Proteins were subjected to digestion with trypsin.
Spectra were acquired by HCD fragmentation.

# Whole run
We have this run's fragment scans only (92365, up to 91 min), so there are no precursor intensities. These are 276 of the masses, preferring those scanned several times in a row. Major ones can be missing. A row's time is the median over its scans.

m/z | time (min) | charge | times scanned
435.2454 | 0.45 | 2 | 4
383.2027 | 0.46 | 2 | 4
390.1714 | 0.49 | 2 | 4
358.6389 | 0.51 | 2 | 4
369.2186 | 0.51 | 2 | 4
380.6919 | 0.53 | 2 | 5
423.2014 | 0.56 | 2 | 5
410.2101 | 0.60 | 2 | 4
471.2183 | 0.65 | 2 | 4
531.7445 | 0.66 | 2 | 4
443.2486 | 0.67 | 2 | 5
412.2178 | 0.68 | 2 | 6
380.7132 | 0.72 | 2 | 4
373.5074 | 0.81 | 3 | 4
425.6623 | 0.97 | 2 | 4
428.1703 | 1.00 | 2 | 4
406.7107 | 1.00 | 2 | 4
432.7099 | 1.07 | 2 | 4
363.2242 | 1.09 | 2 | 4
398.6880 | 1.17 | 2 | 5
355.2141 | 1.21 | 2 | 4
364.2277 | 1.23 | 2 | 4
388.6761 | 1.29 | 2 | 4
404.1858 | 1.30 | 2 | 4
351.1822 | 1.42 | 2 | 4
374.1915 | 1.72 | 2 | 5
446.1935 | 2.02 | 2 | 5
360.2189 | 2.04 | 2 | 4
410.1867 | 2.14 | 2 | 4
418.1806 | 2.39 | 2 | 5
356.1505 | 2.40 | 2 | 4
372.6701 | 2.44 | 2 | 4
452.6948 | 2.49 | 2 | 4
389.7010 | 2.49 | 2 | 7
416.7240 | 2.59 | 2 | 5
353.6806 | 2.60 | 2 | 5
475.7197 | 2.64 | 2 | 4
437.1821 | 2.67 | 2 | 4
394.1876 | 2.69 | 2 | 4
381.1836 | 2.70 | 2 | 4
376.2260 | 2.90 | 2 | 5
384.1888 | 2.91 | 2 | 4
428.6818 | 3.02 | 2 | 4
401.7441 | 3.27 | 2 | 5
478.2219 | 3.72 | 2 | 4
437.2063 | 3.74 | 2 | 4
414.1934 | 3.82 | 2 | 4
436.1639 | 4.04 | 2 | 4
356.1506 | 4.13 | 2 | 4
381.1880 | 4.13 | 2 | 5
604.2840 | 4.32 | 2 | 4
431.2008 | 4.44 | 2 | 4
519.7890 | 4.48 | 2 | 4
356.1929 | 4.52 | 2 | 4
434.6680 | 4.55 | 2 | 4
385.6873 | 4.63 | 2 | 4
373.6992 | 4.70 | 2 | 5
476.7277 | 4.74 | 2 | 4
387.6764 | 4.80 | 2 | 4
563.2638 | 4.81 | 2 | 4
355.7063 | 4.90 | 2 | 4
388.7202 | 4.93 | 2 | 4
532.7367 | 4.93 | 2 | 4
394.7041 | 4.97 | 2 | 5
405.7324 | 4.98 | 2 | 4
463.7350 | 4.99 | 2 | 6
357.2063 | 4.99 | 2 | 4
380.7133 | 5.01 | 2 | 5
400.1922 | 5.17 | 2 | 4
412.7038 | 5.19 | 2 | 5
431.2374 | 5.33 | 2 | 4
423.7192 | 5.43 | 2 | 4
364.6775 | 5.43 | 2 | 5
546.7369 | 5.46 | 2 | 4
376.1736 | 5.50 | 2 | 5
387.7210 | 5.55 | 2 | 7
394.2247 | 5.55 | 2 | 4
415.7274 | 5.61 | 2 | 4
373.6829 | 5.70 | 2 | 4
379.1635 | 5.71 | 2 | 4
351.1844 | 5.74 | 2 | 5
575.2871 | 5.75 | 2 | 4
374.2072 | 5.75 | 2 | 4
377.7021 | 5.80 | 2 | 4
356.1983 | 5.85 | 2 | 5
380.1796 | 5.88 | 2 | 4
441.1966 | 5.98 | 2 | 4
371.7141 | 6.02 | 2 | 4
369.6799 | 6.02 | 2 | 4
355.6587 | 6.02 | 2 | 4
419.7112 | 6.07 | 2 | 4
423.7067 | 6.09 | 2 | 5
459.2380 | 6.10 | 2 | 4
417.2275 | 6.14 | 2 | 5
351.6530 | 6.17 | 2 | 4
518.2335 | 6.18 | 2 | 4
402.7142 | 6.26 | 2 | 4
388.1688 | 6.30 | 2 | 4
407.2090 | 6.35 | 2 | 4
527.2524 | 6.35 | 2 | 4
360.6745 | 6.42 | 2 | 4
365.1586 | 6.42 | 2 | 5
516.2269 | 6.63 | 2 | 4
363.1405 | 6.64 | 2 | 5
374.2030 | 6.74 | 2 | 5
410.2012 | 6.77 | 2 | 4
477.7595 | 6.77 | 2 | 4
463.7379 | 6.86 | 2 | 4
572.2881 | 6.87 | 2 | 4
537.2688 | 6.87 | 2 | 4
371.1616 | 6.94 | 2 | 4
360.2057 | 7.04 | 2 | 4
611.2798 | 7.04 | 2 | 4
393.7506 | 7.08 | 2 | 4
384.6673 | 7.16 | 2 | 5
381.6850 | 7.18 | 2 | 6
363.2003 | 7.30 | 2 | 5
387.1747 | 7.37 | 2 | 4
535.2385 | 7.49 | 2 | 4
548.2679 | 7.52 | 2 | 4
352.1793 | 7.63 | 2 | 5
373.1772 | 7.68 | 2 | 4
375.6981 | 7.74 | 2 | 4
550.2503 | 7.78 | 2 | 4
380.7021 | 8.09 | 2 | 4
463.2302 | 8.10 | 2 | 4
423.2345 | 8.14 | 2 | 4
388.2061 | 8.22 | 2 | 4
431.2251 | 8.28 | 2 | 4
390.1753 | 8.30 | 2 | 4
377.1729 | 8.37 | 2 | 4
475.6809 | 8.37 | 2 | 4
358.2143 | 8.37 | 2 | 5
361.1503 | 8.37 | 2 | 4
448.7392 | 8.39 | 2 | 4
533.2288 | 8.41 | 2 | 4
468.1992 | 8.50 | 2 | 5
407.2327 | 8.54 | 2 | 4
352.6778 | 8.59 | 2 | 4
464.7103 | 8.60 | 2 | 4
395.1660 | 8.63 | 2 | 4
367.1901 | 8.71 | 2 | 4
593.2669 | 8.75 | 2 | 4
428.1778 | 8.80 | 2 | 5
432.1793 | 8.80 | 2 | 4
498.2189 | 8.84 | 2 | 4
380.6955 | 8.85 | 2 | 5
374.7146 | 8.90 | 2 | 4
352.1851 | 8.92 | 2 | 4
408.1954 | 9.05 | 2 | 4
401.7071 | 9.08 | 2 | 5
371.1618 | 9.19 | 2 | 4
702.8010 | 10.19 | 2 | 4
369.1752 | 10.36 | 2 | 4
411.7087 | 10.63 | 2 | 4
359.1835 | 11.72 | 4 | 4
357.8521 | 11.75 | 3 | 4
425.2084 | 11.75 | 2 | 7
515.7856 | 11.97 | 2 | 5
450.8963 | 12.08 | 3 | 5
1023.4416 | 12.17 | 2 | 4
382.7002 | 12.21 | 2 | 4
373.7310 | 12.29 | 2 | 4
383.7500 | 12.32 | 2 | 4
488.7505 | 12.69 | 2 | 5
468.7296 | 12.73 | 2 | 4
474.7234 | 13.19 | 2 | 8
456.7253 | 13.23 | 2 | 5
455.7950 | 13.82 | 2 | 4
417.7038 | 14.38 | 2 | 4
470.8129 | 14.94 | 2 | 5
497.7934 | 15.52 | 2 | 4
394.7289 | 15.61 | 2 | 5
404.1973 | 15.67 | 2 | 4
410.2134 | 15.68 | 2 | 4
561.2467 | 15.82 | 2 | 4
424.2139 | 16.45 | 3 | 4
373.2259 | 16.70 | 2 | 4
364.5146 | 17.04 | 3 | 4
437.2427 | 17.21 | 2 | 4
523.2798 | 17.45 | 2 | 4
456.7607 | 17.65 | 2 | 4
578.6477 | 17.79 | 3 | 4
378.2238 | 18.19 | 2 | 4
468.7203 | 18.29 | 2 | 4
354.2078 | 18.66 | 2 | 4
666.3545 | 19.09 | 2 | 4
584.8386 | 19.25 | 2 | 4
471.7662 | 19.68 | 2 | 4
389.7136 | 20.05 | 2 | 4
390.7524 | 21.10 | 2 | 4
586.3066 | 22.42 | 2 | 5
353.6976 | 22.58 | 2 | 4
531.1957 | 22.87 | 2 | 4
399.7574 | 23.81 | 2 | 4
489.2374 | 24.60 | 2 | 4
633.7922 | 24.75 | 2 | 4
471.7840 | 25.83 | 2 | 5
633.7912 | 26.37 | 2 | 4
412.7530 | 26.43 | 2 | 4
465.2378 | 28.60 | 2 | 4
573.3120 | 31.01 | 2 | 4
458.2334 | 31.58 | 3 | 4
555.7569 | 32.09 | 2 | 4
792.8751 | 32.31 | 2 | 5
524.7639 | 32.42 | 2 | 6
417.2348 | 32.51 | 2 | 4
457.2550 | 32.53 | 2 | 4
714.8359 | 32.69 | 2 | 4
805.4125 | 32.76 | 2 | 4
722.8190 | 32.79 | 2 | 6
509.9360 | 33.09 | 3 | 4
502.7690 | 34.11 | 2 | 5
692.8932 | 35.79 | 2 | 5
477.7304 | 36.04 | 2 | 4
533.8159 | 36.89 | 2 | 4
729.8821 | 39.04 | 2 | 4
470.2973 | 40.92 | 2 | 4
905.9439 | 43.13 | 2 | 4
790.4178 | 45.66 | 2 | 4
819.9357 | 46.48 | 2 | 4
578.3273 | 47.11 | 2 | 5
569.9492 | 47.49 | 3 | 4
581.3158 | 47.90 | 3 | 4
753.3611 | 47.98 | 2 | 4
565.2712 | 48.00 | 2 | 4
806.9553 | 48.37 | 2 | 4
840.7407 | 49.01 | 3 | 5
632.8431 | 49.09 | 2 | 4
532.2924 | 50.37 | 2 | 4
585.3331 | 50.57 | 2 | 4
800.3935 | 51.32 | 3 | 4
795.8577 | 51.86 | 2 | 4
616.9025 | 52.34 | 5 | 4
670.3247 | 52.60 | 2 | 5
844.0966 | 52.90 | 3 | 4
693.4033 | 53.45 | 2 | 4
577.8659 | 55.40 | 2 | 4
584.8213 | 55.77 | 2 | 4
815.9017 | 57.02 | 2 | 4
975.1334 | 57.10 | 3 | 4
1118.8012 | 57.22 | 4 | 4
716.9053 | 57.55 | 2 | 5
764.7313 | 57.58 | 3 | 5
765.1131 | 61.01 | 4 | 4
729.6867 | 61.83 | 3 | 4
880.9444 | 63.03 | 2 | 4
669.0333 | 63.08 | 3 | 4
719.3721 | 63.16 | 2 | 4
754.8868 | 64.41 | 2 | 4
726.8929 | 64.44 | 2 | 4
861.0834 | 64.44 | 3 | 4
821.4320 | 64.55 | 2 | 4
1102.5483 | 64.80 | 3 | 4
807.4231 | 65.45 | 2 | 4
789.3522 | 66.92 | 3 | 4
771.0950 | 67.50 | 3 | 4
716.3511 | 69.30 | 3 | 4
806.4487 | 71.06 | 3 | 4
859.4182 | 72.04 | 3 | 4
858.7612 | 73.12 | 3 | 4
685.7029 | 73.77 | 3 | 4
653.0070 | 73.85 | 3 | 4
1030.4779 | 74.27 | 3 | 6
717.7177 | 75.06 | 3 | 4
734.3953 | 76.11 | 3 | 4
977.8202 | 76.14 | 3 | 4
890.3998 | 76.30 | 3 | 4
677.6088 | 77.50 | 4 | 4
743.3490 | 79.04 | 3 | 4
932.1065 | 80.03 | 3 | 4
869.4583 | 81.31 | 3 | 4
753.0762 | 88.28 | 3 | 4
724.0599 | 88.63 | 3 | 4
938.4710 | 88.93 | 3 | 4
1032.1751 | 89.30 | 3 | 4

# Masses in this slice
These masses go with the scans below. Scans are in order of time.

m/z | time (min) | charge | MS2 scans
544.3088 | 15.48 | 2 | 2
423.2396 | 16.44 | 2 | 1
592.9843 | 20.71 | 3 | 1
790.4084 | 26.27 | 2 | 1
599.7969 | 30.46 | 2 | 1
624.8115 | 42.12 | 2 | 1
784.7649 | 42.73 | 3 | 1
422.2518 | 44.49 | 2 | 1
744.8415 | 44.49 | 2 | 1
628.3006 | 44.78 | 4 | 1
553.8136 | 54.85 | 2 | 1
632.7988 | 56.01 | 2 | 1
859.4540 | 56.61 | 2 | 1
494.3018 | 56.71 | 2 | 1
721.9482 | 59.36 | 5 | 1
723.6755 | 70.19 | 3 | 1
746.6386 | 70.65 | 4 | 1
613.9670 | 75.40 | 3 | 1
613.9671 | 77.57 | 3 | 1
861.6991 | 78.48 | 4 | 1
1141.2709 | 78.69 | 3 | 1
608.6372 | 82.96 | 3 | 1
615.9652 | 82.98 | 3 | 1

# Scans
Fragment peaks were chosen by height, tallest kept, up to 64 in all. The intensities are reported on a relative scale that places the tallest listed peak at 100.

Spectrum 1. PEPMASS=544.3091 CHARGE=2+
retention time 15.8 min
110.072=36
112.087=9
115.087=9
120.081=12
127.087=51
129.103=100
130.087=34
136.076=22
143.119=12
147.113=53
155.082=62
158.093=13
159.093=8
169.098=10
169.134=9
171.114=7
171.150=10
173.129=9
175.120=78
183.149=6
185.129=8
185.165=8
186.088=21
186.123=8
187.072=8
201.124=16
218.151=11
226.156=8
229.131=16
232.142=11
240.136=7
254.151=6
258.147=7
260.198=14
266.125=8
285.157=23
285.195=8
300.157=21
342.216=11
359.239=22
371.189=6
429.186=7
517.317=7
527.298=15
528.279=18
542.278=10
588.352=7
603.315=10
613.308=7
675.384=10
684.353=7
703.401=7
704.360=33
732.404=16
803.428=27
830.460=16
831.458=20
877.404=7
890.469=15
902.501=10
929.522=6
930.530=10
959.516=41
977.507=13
Possible identities:
1. KGVVTLEEGR - 0.99
Matched peaks: 112.09 (imm R-NH3) | 158.09 (y(1)-NH3) | 169.10 (b(2)-NH3) | 175.12 (y(1)) | 186.12 (b(2)) | 232.14 (y(2)) | 285.20 (b(3)) | 603.32 (y(5)) | 704.36 (y(6)) | 803.43 (y(7)) | 902.50 (y(8)) | 959.52 (y(9))

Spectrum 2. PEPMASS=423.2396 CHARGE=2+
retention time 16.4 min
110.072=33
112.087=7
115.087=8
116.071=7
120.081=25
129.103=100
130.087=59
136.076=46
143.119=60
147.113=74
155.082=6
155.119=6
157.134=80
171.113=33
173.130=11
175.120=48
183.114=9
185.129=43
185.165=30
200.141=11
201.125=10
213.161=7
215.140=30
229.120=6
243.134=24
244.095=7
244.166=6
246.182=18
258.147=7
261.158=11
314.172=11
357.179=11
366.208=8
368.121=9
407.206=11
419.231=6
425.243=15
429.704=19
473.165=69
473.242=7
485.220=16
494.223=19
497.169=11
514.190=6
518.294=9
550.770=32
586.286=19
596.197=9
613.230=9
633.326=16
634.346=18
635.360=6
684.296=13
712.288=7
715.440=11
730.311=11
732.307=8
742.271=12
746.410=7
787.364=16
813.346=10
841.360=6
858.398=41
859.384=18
Possible identities:
1. VLDVSANK - 0.90
Matched peaks: 129.10 (y(1)-H2O) | 130.09 (y(1)-NH3) | 147.11 (y(1)) | 185.17 (a(2)) | 213.16 (b(2)) | 261.16 (y(2)) | 419.23 (y(4)) | 518.29 (y(5)) | 633.33 (y(6)) | 746.41 (y(7))

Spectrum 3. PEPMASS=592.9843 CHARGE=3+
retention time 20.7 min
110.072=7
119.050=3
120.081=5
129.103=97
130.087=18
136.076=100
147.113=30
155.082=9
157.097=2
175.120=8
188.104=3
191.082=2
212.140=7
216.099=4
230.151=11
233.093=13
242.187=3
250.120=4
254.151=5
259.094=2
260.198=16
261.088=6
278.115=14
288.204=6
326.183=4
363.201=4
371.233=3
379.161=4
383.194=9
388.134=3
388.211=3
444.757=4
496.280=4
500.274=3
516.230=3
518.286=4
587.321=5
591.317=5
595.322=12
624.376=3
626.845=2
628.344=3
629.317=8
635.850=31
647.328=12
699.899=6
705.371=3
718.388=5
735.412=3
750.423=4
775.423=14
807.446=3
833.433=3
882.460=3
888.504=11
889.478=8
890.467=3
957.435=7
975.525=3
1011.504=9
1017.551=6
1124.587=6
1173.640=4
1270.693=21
Possible identities:
1. KEM[Oxidation]TRILELEEELK - 0.99
Matched peaks: 129.10 (y(1)-H2O) | 130.09 (y(1)-NH3) | 147.11 (y(1)) | 230.15 (a(2)) | 242.19 (y(2)-H2O) | 260.20 (y(2)) | 371.23 (y(3)-H2O) | 388.21 (b(6)++) | 444.76 (b(7)++) | 500.27 (y(4)-H2O) | 518.29 (y(4)) | 587.32 (prec-NH3+++) | 629.32 (y(5)-H2O) | 647.33 (y(5)) | 775.42 (b(6)) | 888.50 (b(7)) | 1017.55 (b(8))

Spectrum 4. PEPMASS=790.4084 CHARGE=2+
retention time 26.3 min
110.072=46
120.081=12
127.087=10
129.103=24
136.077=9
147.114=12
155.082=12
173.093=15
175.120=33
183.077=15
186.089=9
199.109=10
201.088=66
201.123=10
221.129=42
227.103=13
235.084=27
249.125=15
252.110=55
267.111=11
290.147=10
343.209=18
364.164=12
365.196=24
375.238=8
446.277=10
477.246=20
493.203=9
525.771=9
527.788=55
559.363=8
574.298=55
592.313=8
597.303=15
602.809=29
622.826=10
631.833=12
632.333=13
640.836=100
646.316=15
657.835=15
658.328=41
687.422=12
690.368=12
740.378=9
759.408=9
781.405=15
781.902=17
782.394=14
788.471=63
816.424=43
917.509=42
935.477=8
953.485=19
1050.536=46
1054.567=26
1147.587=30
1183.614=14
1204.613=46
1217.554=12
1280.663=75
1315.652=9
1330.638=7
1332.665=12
Possible identities:
1. EAVPEHETQLASIR - 0.99
Matched peaks: 110.07 (imm H) | 173.09 (a(2)) | 175.12 (y(1)) | 183.08 (b(2)-H2O) | 199.11 (PE-CO internal) | 201.09 (b(2)) | 201.12 (SI internal) | 227.10 (PE internal) | 267.11 (EH internal) | 364.16 (PEH internal) | 375.24 (y(3)) | 446.28 (y(4)) | 493.20 (PEHE internal) | 527.79 (y(9)++) | 559.36 (y(5)) | 592.31 (y(10)++) | 631.83 (y(11)-H2O++) | 632.33 (y(11)-H2O++ M+1) | 640.84 (y(11)++) | 687.42 (y(6)) | 690.37 (y(12)++) | 781.41 (prec-H2O++) | 781.90 (prec-NH3++) | 788.47 (y(7)) | 917.51 (y(8)) | 1054.57 (y(9)) | 1183.61 (y(10)) | 1280.66 (y(11))

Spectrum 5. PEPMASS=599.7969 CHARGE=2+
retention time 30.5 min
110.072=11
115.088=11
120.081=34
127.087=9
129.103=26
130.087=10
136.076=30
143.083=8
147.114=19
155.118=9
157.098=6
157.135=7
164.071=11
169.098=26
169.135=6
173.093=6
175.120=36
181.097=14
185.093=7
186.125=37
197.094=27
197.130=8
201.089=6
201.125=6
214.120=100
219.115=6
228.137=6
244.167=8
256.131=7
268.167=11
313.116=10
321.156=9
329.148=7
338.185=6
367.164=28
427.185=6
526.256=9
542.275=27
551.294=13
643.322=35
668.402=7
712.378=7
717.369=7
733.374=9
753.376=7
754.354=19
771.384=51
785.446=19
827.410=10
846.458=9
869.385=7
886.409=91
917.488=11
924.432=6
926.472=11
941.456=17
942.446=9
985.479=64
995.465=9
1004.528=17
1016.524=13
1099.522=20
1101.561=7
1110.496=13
Possible identities:
1. VNVDQTGFYR - 0.99
Matched peaks: 120.08 (imm F) | 136.08 (imm Y) | 175.12 (y(1)) | 186.13 (a(2)) | 197.09 (b(2)-NH3) | 214.12 (b(2)) | 321.16 (y(2)-NH3) | 329.15 (NVD internal) | 338.19 (y(2)) | 542.28 (y(4)) | 643.32 (y(5)) | 753.38 (y(6)-H2O) | 754.35 (y(6)-NH3) | 771.38 (y(6)) | 869.39 (y(7)-NH3) | 886.41 (y(7)) | 985.48 (y(8)) | 1099.52 (y(9))

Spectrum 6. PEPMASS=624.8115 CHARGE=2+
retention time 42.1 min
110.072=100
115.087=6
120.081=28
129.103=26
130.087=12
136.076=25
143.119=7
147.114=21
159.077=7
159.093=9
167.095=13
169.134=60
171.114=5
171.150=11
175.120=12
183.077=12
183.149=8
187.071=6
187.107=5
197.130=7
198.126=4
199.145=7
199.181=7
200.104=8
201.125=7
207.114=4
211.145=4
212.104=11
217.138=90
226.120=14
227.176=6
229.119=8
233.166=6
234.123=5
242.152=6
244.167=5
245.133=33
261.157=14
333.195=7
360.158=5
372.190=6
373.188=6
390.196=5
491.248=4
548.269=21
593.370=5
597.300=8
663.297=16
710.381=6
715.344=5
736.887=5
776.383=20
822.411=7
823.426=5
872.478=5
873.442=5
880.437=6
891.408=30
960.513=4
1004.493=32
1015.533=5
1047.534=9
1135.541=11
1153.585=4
Possible identities:
1. IMLDIDGTENK - 0.99
Matched peaks: 129.10 (y(1)-H2O) | 130.09 (y(1)-NH3) | 147.11 (y(1)) | 217.14 (a(2)) | 245.13 (b(2)) | 261.16 (y(2)) | 360.16 (MLD internal) | 372.19 (y(3)-H2O) | 390.20 (y(3)) | 491.25 (y(4)) | 548.27 (y(5)) | 663.30 (y(6)) | 776.38 (y(7)) | 891.41 (y(8)) | 1004.49 (y(9)) | 1135.54 (y(10))

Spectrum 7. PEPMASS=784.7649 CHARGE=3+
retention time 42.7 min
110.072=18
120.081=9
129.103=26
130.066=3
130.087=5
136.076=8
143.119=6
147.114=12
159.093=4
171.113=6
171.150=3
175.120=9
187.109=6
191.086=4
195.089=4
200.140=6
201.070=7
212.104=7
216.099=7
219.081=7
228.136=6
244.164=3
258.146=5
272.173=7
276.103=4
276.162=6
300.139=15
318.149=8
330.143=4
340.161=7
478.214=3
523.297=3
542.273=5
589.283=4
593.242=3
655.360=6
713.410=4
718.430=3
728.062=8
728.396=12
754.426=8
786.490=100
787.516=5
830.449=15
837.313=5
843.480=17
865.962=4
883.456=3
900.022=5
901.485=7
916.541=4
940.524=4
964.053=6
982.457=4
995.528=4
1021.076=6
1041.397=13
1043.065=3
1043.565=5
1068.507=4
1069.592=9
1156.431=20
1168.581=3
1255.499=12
Possible identities:
1. VDPNQIPRPIPNASVVLHETR - 0.99
Matched peaks: 110.07 (imm H) | 175.12 (y(1)) | 187.11 (a(2)) | 542.27 (y(4)) | 655.36 (y(5)) | 754.43 (y(6)) | 843.48 (y(15)++) | 900.02 (y(16)++) | 940.52 (y(8)) | 964.05 (y(17)++) | 1021.08 (y(18)++) | 1069.59 (y(19)++)

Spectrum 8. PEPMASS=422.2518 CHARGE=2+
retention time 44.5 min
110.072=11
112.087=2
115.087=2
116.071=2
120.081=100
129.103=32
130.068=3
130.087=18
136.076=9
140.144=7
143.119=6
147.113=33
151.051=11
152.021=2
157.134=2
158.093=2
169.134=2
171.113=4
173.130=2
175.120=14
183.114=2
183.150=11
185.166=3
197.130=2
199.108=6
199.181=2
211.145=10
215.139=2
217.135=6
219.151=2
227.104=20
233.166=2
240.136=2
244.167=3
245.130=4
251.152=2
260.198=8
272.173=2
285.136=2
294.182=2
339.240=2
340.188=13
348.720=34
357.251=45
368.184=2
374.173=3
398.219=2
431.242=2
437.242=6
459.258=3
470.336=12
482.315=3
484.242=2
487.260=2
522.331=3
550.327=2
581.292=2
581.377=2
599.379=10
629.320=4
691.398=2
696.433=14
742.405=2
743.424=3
Possible identities:
1. FPEIPLK - 0.45
2. FPELPIK - 0.45
The I/L forms fit the peaks equally well.
Matched peaks for the first candidate: 120.08 (imm F) | 129.10 (y(1)-H2O) | 130.09 (y(1)-NH3) | 147.11 (y(1)) | 183.15 (IP-CO internal) | 199.11 (PE-CO internal) | 211.15 (IP internal) | 217.14 (a(2)) | 227.10 (PE internal) | 245.13 (b(2)) | 260.20 (y(2)) | 339.24 (y(3)-H2O) | 340.19 (PEI internal) | 348.72 (y(6)++) | 357.25 (y(3)) | 374.17 (b(3)) | 437.24 (PEIP internal) | 470.34 (y(4)) | 487.26 (b(4)) | 550.33 (PEIPL internal) | 599.38 (y(5)) | 696.43 (y(6))

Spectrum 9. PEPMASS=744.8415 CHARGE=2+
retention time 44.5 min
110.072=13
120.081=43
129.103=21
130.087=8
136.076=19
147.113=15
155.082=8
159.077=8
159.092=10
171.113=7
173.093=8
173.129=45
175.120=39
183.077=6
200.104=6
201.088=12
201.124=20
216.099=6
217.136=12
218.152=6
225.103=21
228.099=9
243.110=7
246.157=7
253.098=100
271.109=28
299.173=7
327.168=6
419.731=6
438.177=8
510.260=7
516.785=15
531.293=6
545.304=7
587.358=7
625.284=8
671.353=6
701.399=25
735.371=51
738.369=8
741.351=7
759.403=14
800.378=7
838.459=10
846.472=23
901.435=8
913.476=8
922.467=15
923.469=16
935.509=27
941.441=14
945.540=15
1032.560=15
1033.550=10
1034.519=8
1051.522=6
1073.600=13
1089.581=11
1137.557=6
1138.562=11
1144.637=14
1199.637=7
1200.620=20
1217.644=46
Possible identities:
1. SLEEEYLDYEAK - 0.90
Matched peaks: 129.10 (y(1)-H2O) | 130.09 (y(1)-NH3) | 136.08 (imm Y) | 147.11 (y(1)) | 173.13 (a(2)) | 201.12 (b(2)) | 218.15 (y(2)) | 510.26 (y(4)) | 625.28 (y(5)) | 738.37 (y(6)) | 901.44 (y(7))
Likely co-fragmented peptide: ASSVAQVVTTLQER (2+), giving 159.08 (b(2)) | 175.12 (y(1)) | 545.30 (y(4)) | 846.47 (y(7)) | 945.54 (y(8)) | 1073.60 (y(9)) | 1144.64 (y(10))

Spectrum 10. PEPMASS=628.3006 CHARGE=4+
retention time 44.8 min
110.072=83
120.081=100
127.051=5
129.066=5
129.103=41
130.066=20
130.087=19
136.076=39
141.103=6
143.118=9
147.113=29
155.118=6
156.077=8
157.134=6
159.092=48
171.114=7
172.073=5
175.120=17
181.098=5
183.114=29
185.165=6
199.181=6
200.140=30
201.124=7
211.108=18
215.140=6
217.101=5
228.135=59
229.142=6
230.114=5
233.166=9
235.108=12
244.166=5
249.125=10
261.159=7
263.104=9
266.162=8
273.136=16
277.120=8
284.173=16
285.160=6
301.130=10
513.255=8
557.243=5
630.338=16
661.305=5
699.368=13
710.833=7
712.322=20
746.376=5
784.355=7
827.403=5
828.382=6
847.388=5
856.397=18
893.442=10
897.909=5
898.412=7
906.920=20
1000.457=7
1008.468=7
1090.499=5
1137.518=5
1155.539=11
Possible identities:
1. LNLGNWTGSFHQFDGHGNLMHK - 0.99
Matched peaks: 110.07 (imm H) | 120.08 (imm F) | 129.10 (y(1)-H2O) | 130.09 (y(1)-NH3) | 143.12 (LG-CO internal) | 147.11 (y(1)) | 159.09 (imm W) | 171.11 (LG internal) | 172.07 (GN internal) | 200.14 (a(2)) | 211.11 (b(2)-NH3) | 228.14 (b(2)) | 235.11 (SF internal) | 263.10 (FD internal) | 266.16 (y(2)-H2O) | 273.14 (NW-CO internal) | 284.17 (y(2)) | 301.13 (NW internal) | 699.37 (y(6)) | 710.83 (y(12)++) | 847.39 (y(15)-H2O++) | 856.40 (y(15)++) | 893.44 (y(8)) | 897.91 (b(16)-NH3++) | 898.41 (y(16)-NH3++) | 906.92 (y(16)++) | 1008.47 (y(9)) | 1137.52 (y(10)-H2O) | 1155.54 (y(10))

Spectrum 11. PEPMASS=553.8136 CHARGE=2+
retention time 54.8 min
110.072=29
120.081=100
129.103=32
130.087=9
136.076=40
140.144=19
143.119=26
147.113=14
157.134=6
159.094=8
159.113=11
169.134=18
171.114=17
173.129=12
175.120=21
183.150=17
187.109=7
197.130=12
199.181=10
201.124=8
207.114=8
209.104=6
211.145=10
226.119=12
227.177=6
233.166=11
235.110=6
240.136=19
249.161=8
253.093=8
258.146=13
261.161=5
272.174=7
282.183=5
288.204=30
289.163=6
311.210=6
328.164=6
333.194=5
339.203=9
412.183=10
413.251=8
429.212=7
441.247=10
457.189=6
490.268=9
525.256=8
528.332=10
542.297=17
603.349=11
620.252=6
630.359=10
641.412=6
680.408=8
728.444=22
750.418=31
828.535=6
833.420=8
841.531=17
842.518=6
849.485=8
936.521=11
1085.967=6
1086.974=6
Possible identities:
1. GLSVFISDIR - 0.99
Matched peaks: 120.08 (imm F) | 143.12 (a(2)) | 171.11 (b(2)) | 175.12 (y(1)) | 240.14 (b(3)-H2O) | 258.15 (b(3)) | 288.20 (y(2)) | 339.20 (b(4)-H2O) | 490.27 (y(4)) | 603.35 (y(5)) | 750.42 (y(6)) | 849.49 (y(7)) | 936.52 (y(8))

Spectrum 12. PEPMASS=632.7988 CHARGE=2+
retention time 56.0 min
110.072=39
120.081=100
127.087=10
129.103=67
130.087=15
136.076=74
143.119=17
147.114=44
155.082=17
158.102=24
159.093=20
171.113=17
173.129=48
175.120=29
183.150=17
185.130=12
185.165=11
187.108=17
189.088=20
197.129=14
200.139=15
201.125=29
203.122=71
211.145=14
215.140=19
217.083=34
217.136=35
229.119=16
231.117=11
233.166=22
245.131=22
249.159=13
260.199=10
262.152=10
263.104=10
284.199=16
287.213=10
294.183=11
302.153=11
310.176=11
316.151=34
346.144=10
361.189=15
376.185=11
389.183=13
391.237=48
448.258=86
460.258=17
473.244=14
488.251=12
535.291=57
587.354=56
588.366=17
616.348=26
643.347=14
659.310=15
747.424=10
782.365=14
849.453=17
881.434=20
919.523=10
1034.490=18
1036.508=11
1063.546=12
Possible identities:
1. MVDFIADYYK - 0.99
Matched peaks: 120.08 (imm F) | 129.10 (y(1)-H2O) | 130.09 (y(1)-NH3) | 136.08 (imm Y) | 147.11 (y(1)) | 203.12 (a(2)) | 231.12 (b(2)) | 310.18 (y(2)) | 346.14 (b(3)) | 473.24 (y(3)) | 659.31 (y(5)) | 1034.49 (y(8))

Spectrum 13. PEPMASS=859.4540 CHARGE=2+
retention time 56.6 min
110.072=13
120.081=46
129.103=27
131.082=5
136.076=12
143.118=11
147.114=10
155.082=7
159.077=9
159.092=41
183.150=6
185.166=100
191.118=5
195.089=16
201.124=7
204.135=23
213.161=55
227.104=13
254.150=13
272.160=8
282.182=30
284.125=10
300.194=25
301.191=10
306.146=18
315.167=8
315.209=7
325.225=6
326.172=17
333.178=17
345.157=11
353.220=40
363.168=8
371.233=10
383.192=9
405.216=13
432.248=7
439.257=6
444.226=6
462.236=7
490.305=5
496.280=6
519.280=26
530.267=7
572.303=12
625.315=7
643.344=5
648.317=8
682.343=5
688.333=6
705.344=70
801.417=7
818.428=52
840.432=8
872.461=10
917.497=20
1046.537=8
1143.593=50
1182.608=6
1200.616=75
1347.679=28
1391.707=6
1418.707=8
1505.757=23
Possible identities:
1. VISAFGPEVIGESVEGK - 0.99
Matched peaks: 120.08 (imm F) | 129.10 (y(1)-H2O) | 131.08 (SA-CO internal) | 147.11 (y(1)) | 155.08 (GP internal) | 159.08 (SA internal) | 185.17 (a(2)) | 201.12 (IS internal) | 204.14 (y(2)) | 213.16 (b(2)) | 227.10 (PE internal) | 254.15 (ISA-H2O internal) | 272.16 (ISA internal) | 282.18 (b(3)-H2O) | 284.13 (GPE internal) | 300.19 (b(3)) | 306.15 (SAF internal) | 315.17 (y(3)-H2O) | 326.17 (PEV internal) | 333.18 (y(3)) | 353.22 (b(4)-H2O) | 363.17 (SAFG internal) | 371.23 (b(4)) | 383.19 (GPEV internal) | 432.25 (y(4)) | 439.26 (PEVI internal) | 496.28 (PEVIG internal) | 519.28 (y(5)) | 572.30 (y(11)++) | 648.32 (y(6)) | 705.34 (y(7)) | 801.42 (b(8)) | 818.43 (y(8)) | 917.50 (y(9)) | 1046.54 (y(10)) | 1143.59 (y(11)) | 1182.61 (y(12)-H2O) | 1200.62 (y(12)) | 1347.68 (y(13)) | 1505.76 (y(15))

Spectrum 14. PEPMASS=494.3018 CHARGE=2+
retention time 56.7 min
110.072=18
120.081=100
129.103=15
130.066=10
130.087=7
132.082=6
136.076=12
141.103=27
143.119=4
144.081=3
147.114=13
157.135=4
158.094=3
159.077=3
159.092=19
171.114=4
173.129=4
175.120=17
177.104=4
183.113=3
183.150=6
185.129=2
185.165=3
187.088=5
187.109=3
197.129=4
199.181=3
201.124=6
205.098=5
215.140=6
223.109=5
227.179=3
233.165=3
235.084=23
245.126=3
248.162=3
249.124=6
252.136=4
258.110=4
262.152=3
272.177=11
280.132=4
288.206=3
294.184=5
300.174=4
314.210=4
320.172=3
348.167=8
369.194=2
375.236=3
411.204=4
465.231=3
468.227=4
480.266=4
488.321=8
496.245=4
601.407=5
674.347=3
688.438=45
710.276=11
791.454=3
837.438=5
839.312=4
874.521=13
Possible identities:
1. IWSILLSR - 0.98
Matched peaks: 158.09 (y(1)-NH3) | 159.09 (imm W) | 175.12 (y(1)) | 245.13 (y(2)-NH3) | 262.15 (y(2)) | 272.18 (a(2)) | 300.17 (b(2)) | 314.21 (SIL internal) | 369.19 (b(3)-H2O) | 375.24 (y(3)) | 488.32 (y(4)) | 601.41 (y(5)) | 688.44 (y(6)) | 874.52 (y(7))

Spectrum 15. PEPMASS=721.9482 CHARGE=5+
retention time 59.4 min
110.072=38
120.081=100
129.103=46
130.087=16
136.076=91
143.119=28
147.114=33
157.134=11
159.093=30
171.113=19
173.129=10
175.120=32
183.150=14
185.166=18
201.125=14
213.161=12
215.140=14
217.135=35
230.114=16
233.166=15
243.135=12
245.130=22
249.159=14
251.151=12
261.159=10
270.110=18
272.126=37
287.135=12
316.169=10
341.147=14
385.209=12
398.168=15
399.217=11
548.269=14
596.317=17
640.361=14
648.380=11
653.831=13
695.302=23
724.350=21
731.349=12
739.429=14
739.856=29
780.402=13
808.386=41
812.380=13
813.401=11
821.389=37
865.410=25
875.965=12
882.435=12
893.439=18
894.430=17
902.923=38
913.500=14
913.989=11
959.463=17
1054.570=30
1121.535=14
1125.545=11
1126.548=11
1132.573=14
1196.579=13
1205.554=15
Possible identities:
1. IHEEEGIGPDQLVGDVLYYGDN[Deamidated]HSEVVQLHSR - 0.98
Matched peaks: 110.07 (imm H) | 136.08 (imm Y) | 175.12 (y(1)) | 245.13 (y(2)-NH3) | 251.15 (b(2)) | 270.11 (GPD internal) | 272.13 (VGD internal) | 341.15 (PDQ internal) | 385.21 (LVGD internal) | 398.17 (GPDQ internal) | 399.22 (y(3)) | 596.32 (y(10)++) | 640.36 (y(5)) | 653.83 (y(11)++) | 695.30 (b(6)) | 731.35 (y(13)-NH3++) | 739.43 (y(6)) | 739.86 (y(13)++) | 808.39 (b(7)) | 812.38 (y(14)-H2O++) | 821.39 (y(14)++) | 865.41 (b(8)) | 902.92 (y(15)++) | 959.46 (y(16)++) | 1054.57 (y(9)) | 1205.55 (b(11))

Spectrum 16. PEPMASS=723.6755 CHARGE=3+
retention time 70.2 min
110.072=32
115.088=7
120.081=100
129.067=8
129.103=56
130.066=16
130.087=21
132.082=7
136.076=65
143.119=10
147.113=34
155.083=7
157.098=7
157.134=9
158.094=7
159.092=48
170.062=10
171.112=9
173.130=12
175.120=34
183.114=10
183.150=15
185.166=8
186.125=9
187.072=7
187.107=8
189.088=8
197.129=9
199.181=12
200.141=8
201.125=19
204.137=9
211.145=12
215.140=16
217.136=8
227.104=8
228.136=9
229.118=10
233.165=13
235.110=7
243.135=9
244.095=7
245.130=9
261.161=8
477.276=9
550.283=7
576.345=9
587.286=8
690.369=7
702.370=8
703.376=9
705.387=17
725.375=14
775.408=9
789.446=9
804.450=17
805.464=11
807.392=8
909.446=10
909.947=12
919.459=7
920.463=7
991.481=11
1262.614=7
Possible identities: none found

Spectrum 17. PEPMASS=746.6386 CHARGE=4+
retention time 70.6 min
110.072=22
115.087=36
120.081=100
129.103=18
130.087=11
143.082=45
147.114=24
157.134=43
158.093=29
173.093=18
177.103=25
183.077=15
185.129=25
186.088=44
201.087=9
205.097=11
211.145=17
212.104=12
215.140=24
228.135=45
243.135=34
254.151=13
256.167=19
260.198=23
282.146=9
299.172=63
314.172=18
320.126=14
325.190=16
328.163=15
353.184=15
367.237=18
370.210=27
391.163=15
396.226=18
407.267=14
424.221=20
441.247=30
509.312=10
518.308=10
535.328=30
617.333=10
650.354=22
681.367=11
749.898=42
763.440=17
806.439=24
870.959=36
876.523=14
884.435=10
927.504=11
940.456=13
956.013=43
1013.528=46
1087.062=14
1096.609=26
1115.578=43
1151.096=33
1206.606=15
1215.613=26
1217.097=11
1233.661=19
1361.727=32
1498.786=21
Possible identities:
1. AALNAIEAGFDGIEIHGAHGYLIDQFLK - 0.99
Matched peaks: 110.07 (imm H) | 115.09 (a(2)) | 120.08 (imm F) | 129.10 (y(1)-H2O) | 130.09 (y(1)-NH3) | 143.08 (b(2)) | 147.11 (y(1)) | 157.13 (AL-CO internal) | 158.09 (NA-CO internal) | 173.09 (EA-CO internal) | 177.10 (GF-CO internal) | 183.08 (EA-H2O internal) | 185.13 (AL internal) | 186.09 (NA internal) | 201.09 (EA internal) | 205.10 (GF internal) | 215.14 (IE-CO internal) | 228.14 (LN internal) | 243.14 (IE internal) | 256.17 (b(3)) | 260.20 (y(2)) | 299.17 (ALN internal) | 314.17 (AIE internal) | 320.13 (GFD internal) | 353.18 (b(4)-NH3) | 370.21 (b(4)) | 391.16 (DQF internal) | 407.27 (y(3)) | 424.22 (b(5)-NH3) | 441.25 (b(5)) | 535.33 (y(4)) | 617.33 (y(10)++) | 650.35 (y(5)) | 681.37 (y(12)++) | 749.90 (y(13)++) | 763.44 (y(6)) | 806.44 (y(14)++) | 870.96 (y(15)++) | 876.52 (y(7)) | 927.50 (y(16)++) | 956.01 (y(17)++) | 1013.53 (y(18)++) | 1087.06 (y(19)++) | 1096.61 (y(9)) | 1115.58 (y(20)++) | 1151.10 (y(21)++) | 1206.61 (y(22)-H2O++) | 1215.61 (y(22)++) | 1233.66 (y(10)) | 1361.73 (y(12)) | 1498.79 (y(13))

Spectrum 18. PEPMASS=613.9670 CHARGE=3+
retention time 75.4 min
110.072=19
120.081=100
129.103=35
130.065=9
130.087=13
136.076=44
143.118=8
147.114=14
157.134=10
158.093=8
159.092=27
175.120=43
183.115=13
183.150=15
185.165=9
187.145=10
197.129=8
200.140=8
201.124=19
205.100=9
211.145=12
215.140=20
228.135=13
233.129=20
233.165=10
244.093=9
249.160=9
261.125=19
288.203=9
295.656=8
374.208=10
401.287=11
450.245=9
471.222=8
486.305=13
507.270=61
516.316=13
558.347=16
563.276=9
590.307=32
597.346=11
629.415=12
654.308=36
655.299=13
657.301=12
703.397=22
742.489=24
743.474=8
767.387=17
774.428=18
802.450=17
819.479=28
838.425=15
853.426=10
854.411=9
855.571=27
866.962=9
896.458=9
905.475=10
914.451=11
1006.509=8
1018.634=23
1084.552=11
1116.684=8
Possible identities:
1. LNDQWLTMALM[Oxidation]GGFAR - 0.99
Matched peaks: 120.08 (imm F) | 158.09 (y(1)-NH3) | 159.09 (imm W) | 175.12 (y(1)) | 200.14 (a(2)) | 228.14 (b(2)) | 450.25 (y(4)) | 471.22 (b(4)) | 507.27 (y(5)) | 590.31 (y(6)-CH4SO) | 654.31 (y(6)) | 657.30 (b(5)) | 767.39 (y(7)) | 774.43 (y(8)-CH4SO) | 838.43 (y(8)) | 853.43 (b(7)-H2O) | 854.41 (b(7)-NH3) | 905.48 (y(9)-CH4SO)

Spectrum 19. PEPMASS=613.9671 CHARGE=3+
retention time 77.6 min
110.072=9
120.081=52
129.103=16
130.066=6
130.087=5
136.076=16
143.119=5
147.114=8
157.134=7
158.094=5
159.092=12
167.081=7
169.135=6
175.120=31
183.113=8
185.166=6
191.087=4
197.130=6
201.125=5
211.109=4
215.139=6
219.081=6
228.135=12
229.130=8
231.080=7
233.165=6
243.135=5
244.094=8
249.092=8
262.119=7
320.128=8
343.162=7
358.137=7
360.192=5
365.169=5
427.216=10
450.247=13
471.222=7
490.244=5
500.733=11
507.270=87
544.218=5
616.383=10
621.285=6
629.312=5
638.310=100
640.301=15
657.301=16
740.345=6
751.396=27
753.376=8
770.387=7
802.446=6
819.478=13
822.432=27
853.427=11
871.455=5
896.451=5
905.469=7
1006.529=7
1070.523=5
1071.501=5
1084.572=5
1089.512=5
The same precursor as scan 18, but 2 min later. A modification may sit on another residue here, which would move the fragments between the two sites. Shared peaks include that scan's b(2), b(4), b(5), y(1), y(4) and y(5).
Possible identities:
1. LNDQWLTM[Oxidation]ALMGGFAR - 0.99
Matched peaks: 120.08 (imm F) | 158.09 (y(1)-NH3) | 159.09 (imm W) | 175.12 (y(1)) | 191.09 (M[Oxidation]A-CO internal) | 197.13 (LT-H2O internal) | 211.11 (b(2)-NH3) | 215.14 (LT internal) | 219.08 (M[Oxidation]A internal) | 228.14 (b(2)) | 229.13 (y(2)-NH3) | 231.08 (TM[Oxidation]-H2O internal) | 244.09 (DQ internal) | 249.09 (TM[Oxidation] internal) | 262.12 (GGF internal) | 320.13 (TM[Oxidation]A internal) | 343.16 (b(3)) | 358.14 (NDQ internal) | 450.25 (y(4)) | 471.22 (b(4)) | 490.24 (y(5)-NH3) | 507.27 (y(5)) | 544.22 (NDQW internal) | 621.29 (y(6)-NH3) | 629.31 (a(5)) | 638.31 (y(6)) | 657.30 (b(5)) | 751.40 (y(7)) | 770.39 (b(6)) | 822.43 (y(8)) | 853.43 (b(7)-H2O) | 905.47 (y(9)-CH4SO) | 1070.52 (y(10)) | 1071.50 (b(9)-H2O) | 1089.51 (b(9))

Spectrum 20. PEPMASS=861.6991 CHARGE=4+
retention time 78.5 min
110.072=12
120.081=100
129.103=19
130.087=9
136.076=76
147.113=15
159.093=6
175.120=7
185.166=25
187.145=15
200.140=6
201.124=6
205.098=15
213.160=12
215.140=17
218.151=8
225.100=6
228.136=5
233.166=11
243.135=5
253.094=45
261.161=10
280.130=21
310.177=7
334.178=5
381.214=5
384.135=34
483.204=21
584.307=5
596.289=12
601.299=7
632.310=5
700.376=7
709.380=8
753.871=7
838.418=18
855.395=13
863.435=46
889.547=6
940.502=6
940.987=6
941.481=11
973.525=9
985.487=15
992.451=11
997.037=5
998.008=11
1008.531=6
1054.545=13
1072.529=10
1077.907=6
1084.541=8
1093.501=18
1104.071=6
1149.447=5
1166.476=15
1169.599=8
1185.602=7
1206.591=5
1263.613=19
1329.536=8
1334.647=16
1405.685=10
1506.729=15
Possible identities: none found

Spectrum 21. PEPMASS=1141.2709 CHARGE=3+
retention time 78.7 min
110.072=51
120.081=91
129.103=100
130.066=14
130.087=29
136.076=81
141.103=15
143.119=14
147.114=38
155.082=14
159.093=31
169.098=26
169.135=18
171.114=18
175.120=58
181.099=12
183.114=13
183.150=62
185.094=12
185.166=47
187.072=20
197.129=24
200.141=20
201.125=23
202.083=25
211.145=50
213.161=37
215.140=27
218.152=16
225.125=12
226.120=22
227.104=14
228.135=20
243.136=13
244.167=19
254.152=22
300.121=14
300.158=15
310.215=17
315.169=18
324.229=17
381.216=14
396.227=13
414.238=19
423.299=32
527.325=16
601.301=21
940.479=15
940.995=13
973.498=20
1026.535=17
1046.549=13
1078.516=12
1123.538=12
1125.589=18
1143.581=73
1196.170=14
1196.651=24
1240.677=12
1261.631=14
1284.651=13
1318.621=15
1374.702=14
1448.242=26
Possible identities:
1. VISNIFNNEGLEVLGWRPVPVDSSVVGYYAK - 0.90
Matched peaks: 120.08 (imm F) | 129.10 (y(1)-H2O) | 130.09 (y(1)-NH3) | 136.08 (imm Y) | 147.11 (y(1)) | 159.09 (imm W) | 185.17 (a(2)) | 200.14 (y(2)-H2O) | 201.13 (y(2)-NH3) | 213.16 (b(2)) | 218.15 (y(2)) | 300.16 (EGL internal) | 315.17 (ISN internal) | 381.22 (y(3)) | 396.23 (b(4)-H2O) | 414.24 (b(4)) | 527.33 (b(5)) | 601.30 (y(5)) | 940.48 (y(17)++) | 973.50 (y(9)) | 1046.55 (y(19)++) | 1284.65 (y(12)) | 1374.70 (y(25)++) | 1448.24 (y(26)++)

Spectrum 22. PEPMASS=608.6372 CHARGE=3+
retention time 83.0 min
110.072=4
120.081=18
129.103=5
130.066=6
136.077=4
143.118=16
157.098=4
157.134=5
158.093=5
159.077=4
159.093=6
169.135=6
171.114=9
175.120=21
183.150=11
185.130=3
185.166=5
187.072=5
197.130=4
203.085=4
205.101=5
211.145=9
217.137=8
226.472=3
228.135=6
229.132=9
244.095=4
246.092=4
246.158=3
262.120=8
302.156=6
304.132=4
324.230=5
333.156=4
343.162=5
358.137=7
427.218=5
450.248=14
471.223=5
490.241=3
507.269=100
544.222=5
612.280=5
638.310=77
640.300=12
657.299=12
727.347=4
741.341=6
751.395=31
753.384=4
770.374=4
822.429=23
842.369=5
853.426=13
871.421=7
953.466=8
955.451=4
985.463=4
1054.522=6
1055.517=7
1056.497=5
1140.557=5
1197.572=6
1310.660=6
Against scan 18, the neutral mass is about 15.99 Da lighter. The peaks in common include that scan's b(2), b(4), b(5), y(1), y(4) and y(5). Moved by the same mass: that scan's y(6) to 638.31, y(7) to 751.40, y(8) to 822.43.
Possible identities:
1. LNDQWLTMALMGGFAR - 0.99
Matched peaks: 120.08 (imm F) | 157.13 (AL-CO internal) | 158.09 (y(1)-NH3) | 159.09 (imm W) | 175.12 (y(1)) | 185.13 (AL internal) | 203.09 (MA internal) | 228.14 (b(2)) | 229.13 (y(2)-NH3) | 244.10 (DQ internal) | 246.09 (MGG internal) | 246.16 (y(2)) | 262.12 (GGF internal) | 302.16 (LMG internal) | 304.13 (TMA internal) | 333.16 (GGFA internal) | 343.16 (b(3)) | 358.14 (NDQ internal) | 450.25 (y(4)) | 471.22 (b(4)) | 490.24 (y(5)-NH3) | 507.27 (y(5)) | 638.31 (y(6)) | 657.30 (b(5)) | 751.40 (y(7)) | 822.43 (y(8)) | 853.43 (b(7)-H2O) | 953.47 (y(9)) | 1054.52 (y(10)) | 1055.52 (y(10) M+1)

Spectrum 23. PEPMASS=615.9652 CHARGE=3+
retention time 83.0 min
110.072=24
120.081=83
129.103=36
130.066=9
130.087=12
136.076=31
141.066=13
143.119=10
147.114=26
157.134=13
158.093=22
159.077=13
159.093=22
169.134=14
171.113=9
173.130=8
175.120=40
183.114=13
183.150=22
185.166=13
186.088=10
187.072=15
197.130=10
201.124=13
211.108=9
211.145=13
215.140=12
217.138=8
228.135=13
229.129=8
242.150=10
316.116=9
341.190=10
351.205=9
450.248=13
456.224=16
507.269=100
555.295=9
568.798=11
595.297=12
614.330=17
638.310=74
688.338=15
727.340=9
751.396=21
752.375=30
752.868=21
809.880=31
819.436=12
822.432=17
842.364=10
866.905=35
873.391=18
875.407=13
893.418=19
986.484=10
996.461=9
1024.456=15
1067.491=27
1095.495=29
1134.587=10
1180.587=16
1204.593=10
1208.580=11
Possible identities: no reliable match

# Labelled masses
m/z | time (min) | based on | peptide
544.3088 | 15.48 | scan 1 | KGVVTLEEGR
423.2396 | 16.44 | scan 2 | VLDVSANK
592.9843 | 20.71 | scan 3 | KEM[Oxidation]TRILELEEELK
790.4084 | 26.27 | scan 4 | EAVPEHETQLASIR
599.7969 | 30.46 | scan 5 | VNVDQTGFYR
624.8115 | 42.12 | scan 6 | IMLDIDGTENK
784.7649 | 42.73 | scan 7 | VDPNQIPRPIPNASVVLHETR
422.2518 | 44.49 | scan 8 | FPEIPLK (I or L uncertain)
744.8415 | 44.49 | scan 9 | SLEEEYLDYEAK
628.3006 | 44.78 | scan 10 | LNLGNWTGSFHQFDGHGNLMHK
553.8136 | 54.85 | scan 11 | GLSVFISDIR
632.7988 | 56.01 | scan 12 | MVDFIADYYK
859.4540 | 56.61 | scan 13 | VISAFGPEVIGESVEGK
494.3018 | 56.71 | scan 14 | IWSILLSR
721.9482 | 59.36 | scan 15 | IHEEEGIGPDQLVGDVLYYGDN[Deamidated]HSEVVQLHSR
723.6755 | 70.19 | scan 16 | unassigned
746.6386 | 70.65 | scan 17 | AALNAIEAGFDGIEIHGAHGYLIDQFLK
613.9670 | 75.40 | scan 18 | LNDQWLTMALM[Oxidation]GGFAR
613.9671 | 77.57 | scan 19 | LNDQWLTM[Oxidation]ALMGGFAR
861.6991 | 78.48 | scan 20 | unassigned
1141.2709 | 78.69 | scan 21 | VISNIFNNEGLEVLGWRPVPVDSSVVGYYAK
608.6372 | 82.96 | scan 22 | LNDQWLTMALMGGFAR
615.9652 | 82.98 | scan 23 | unassigned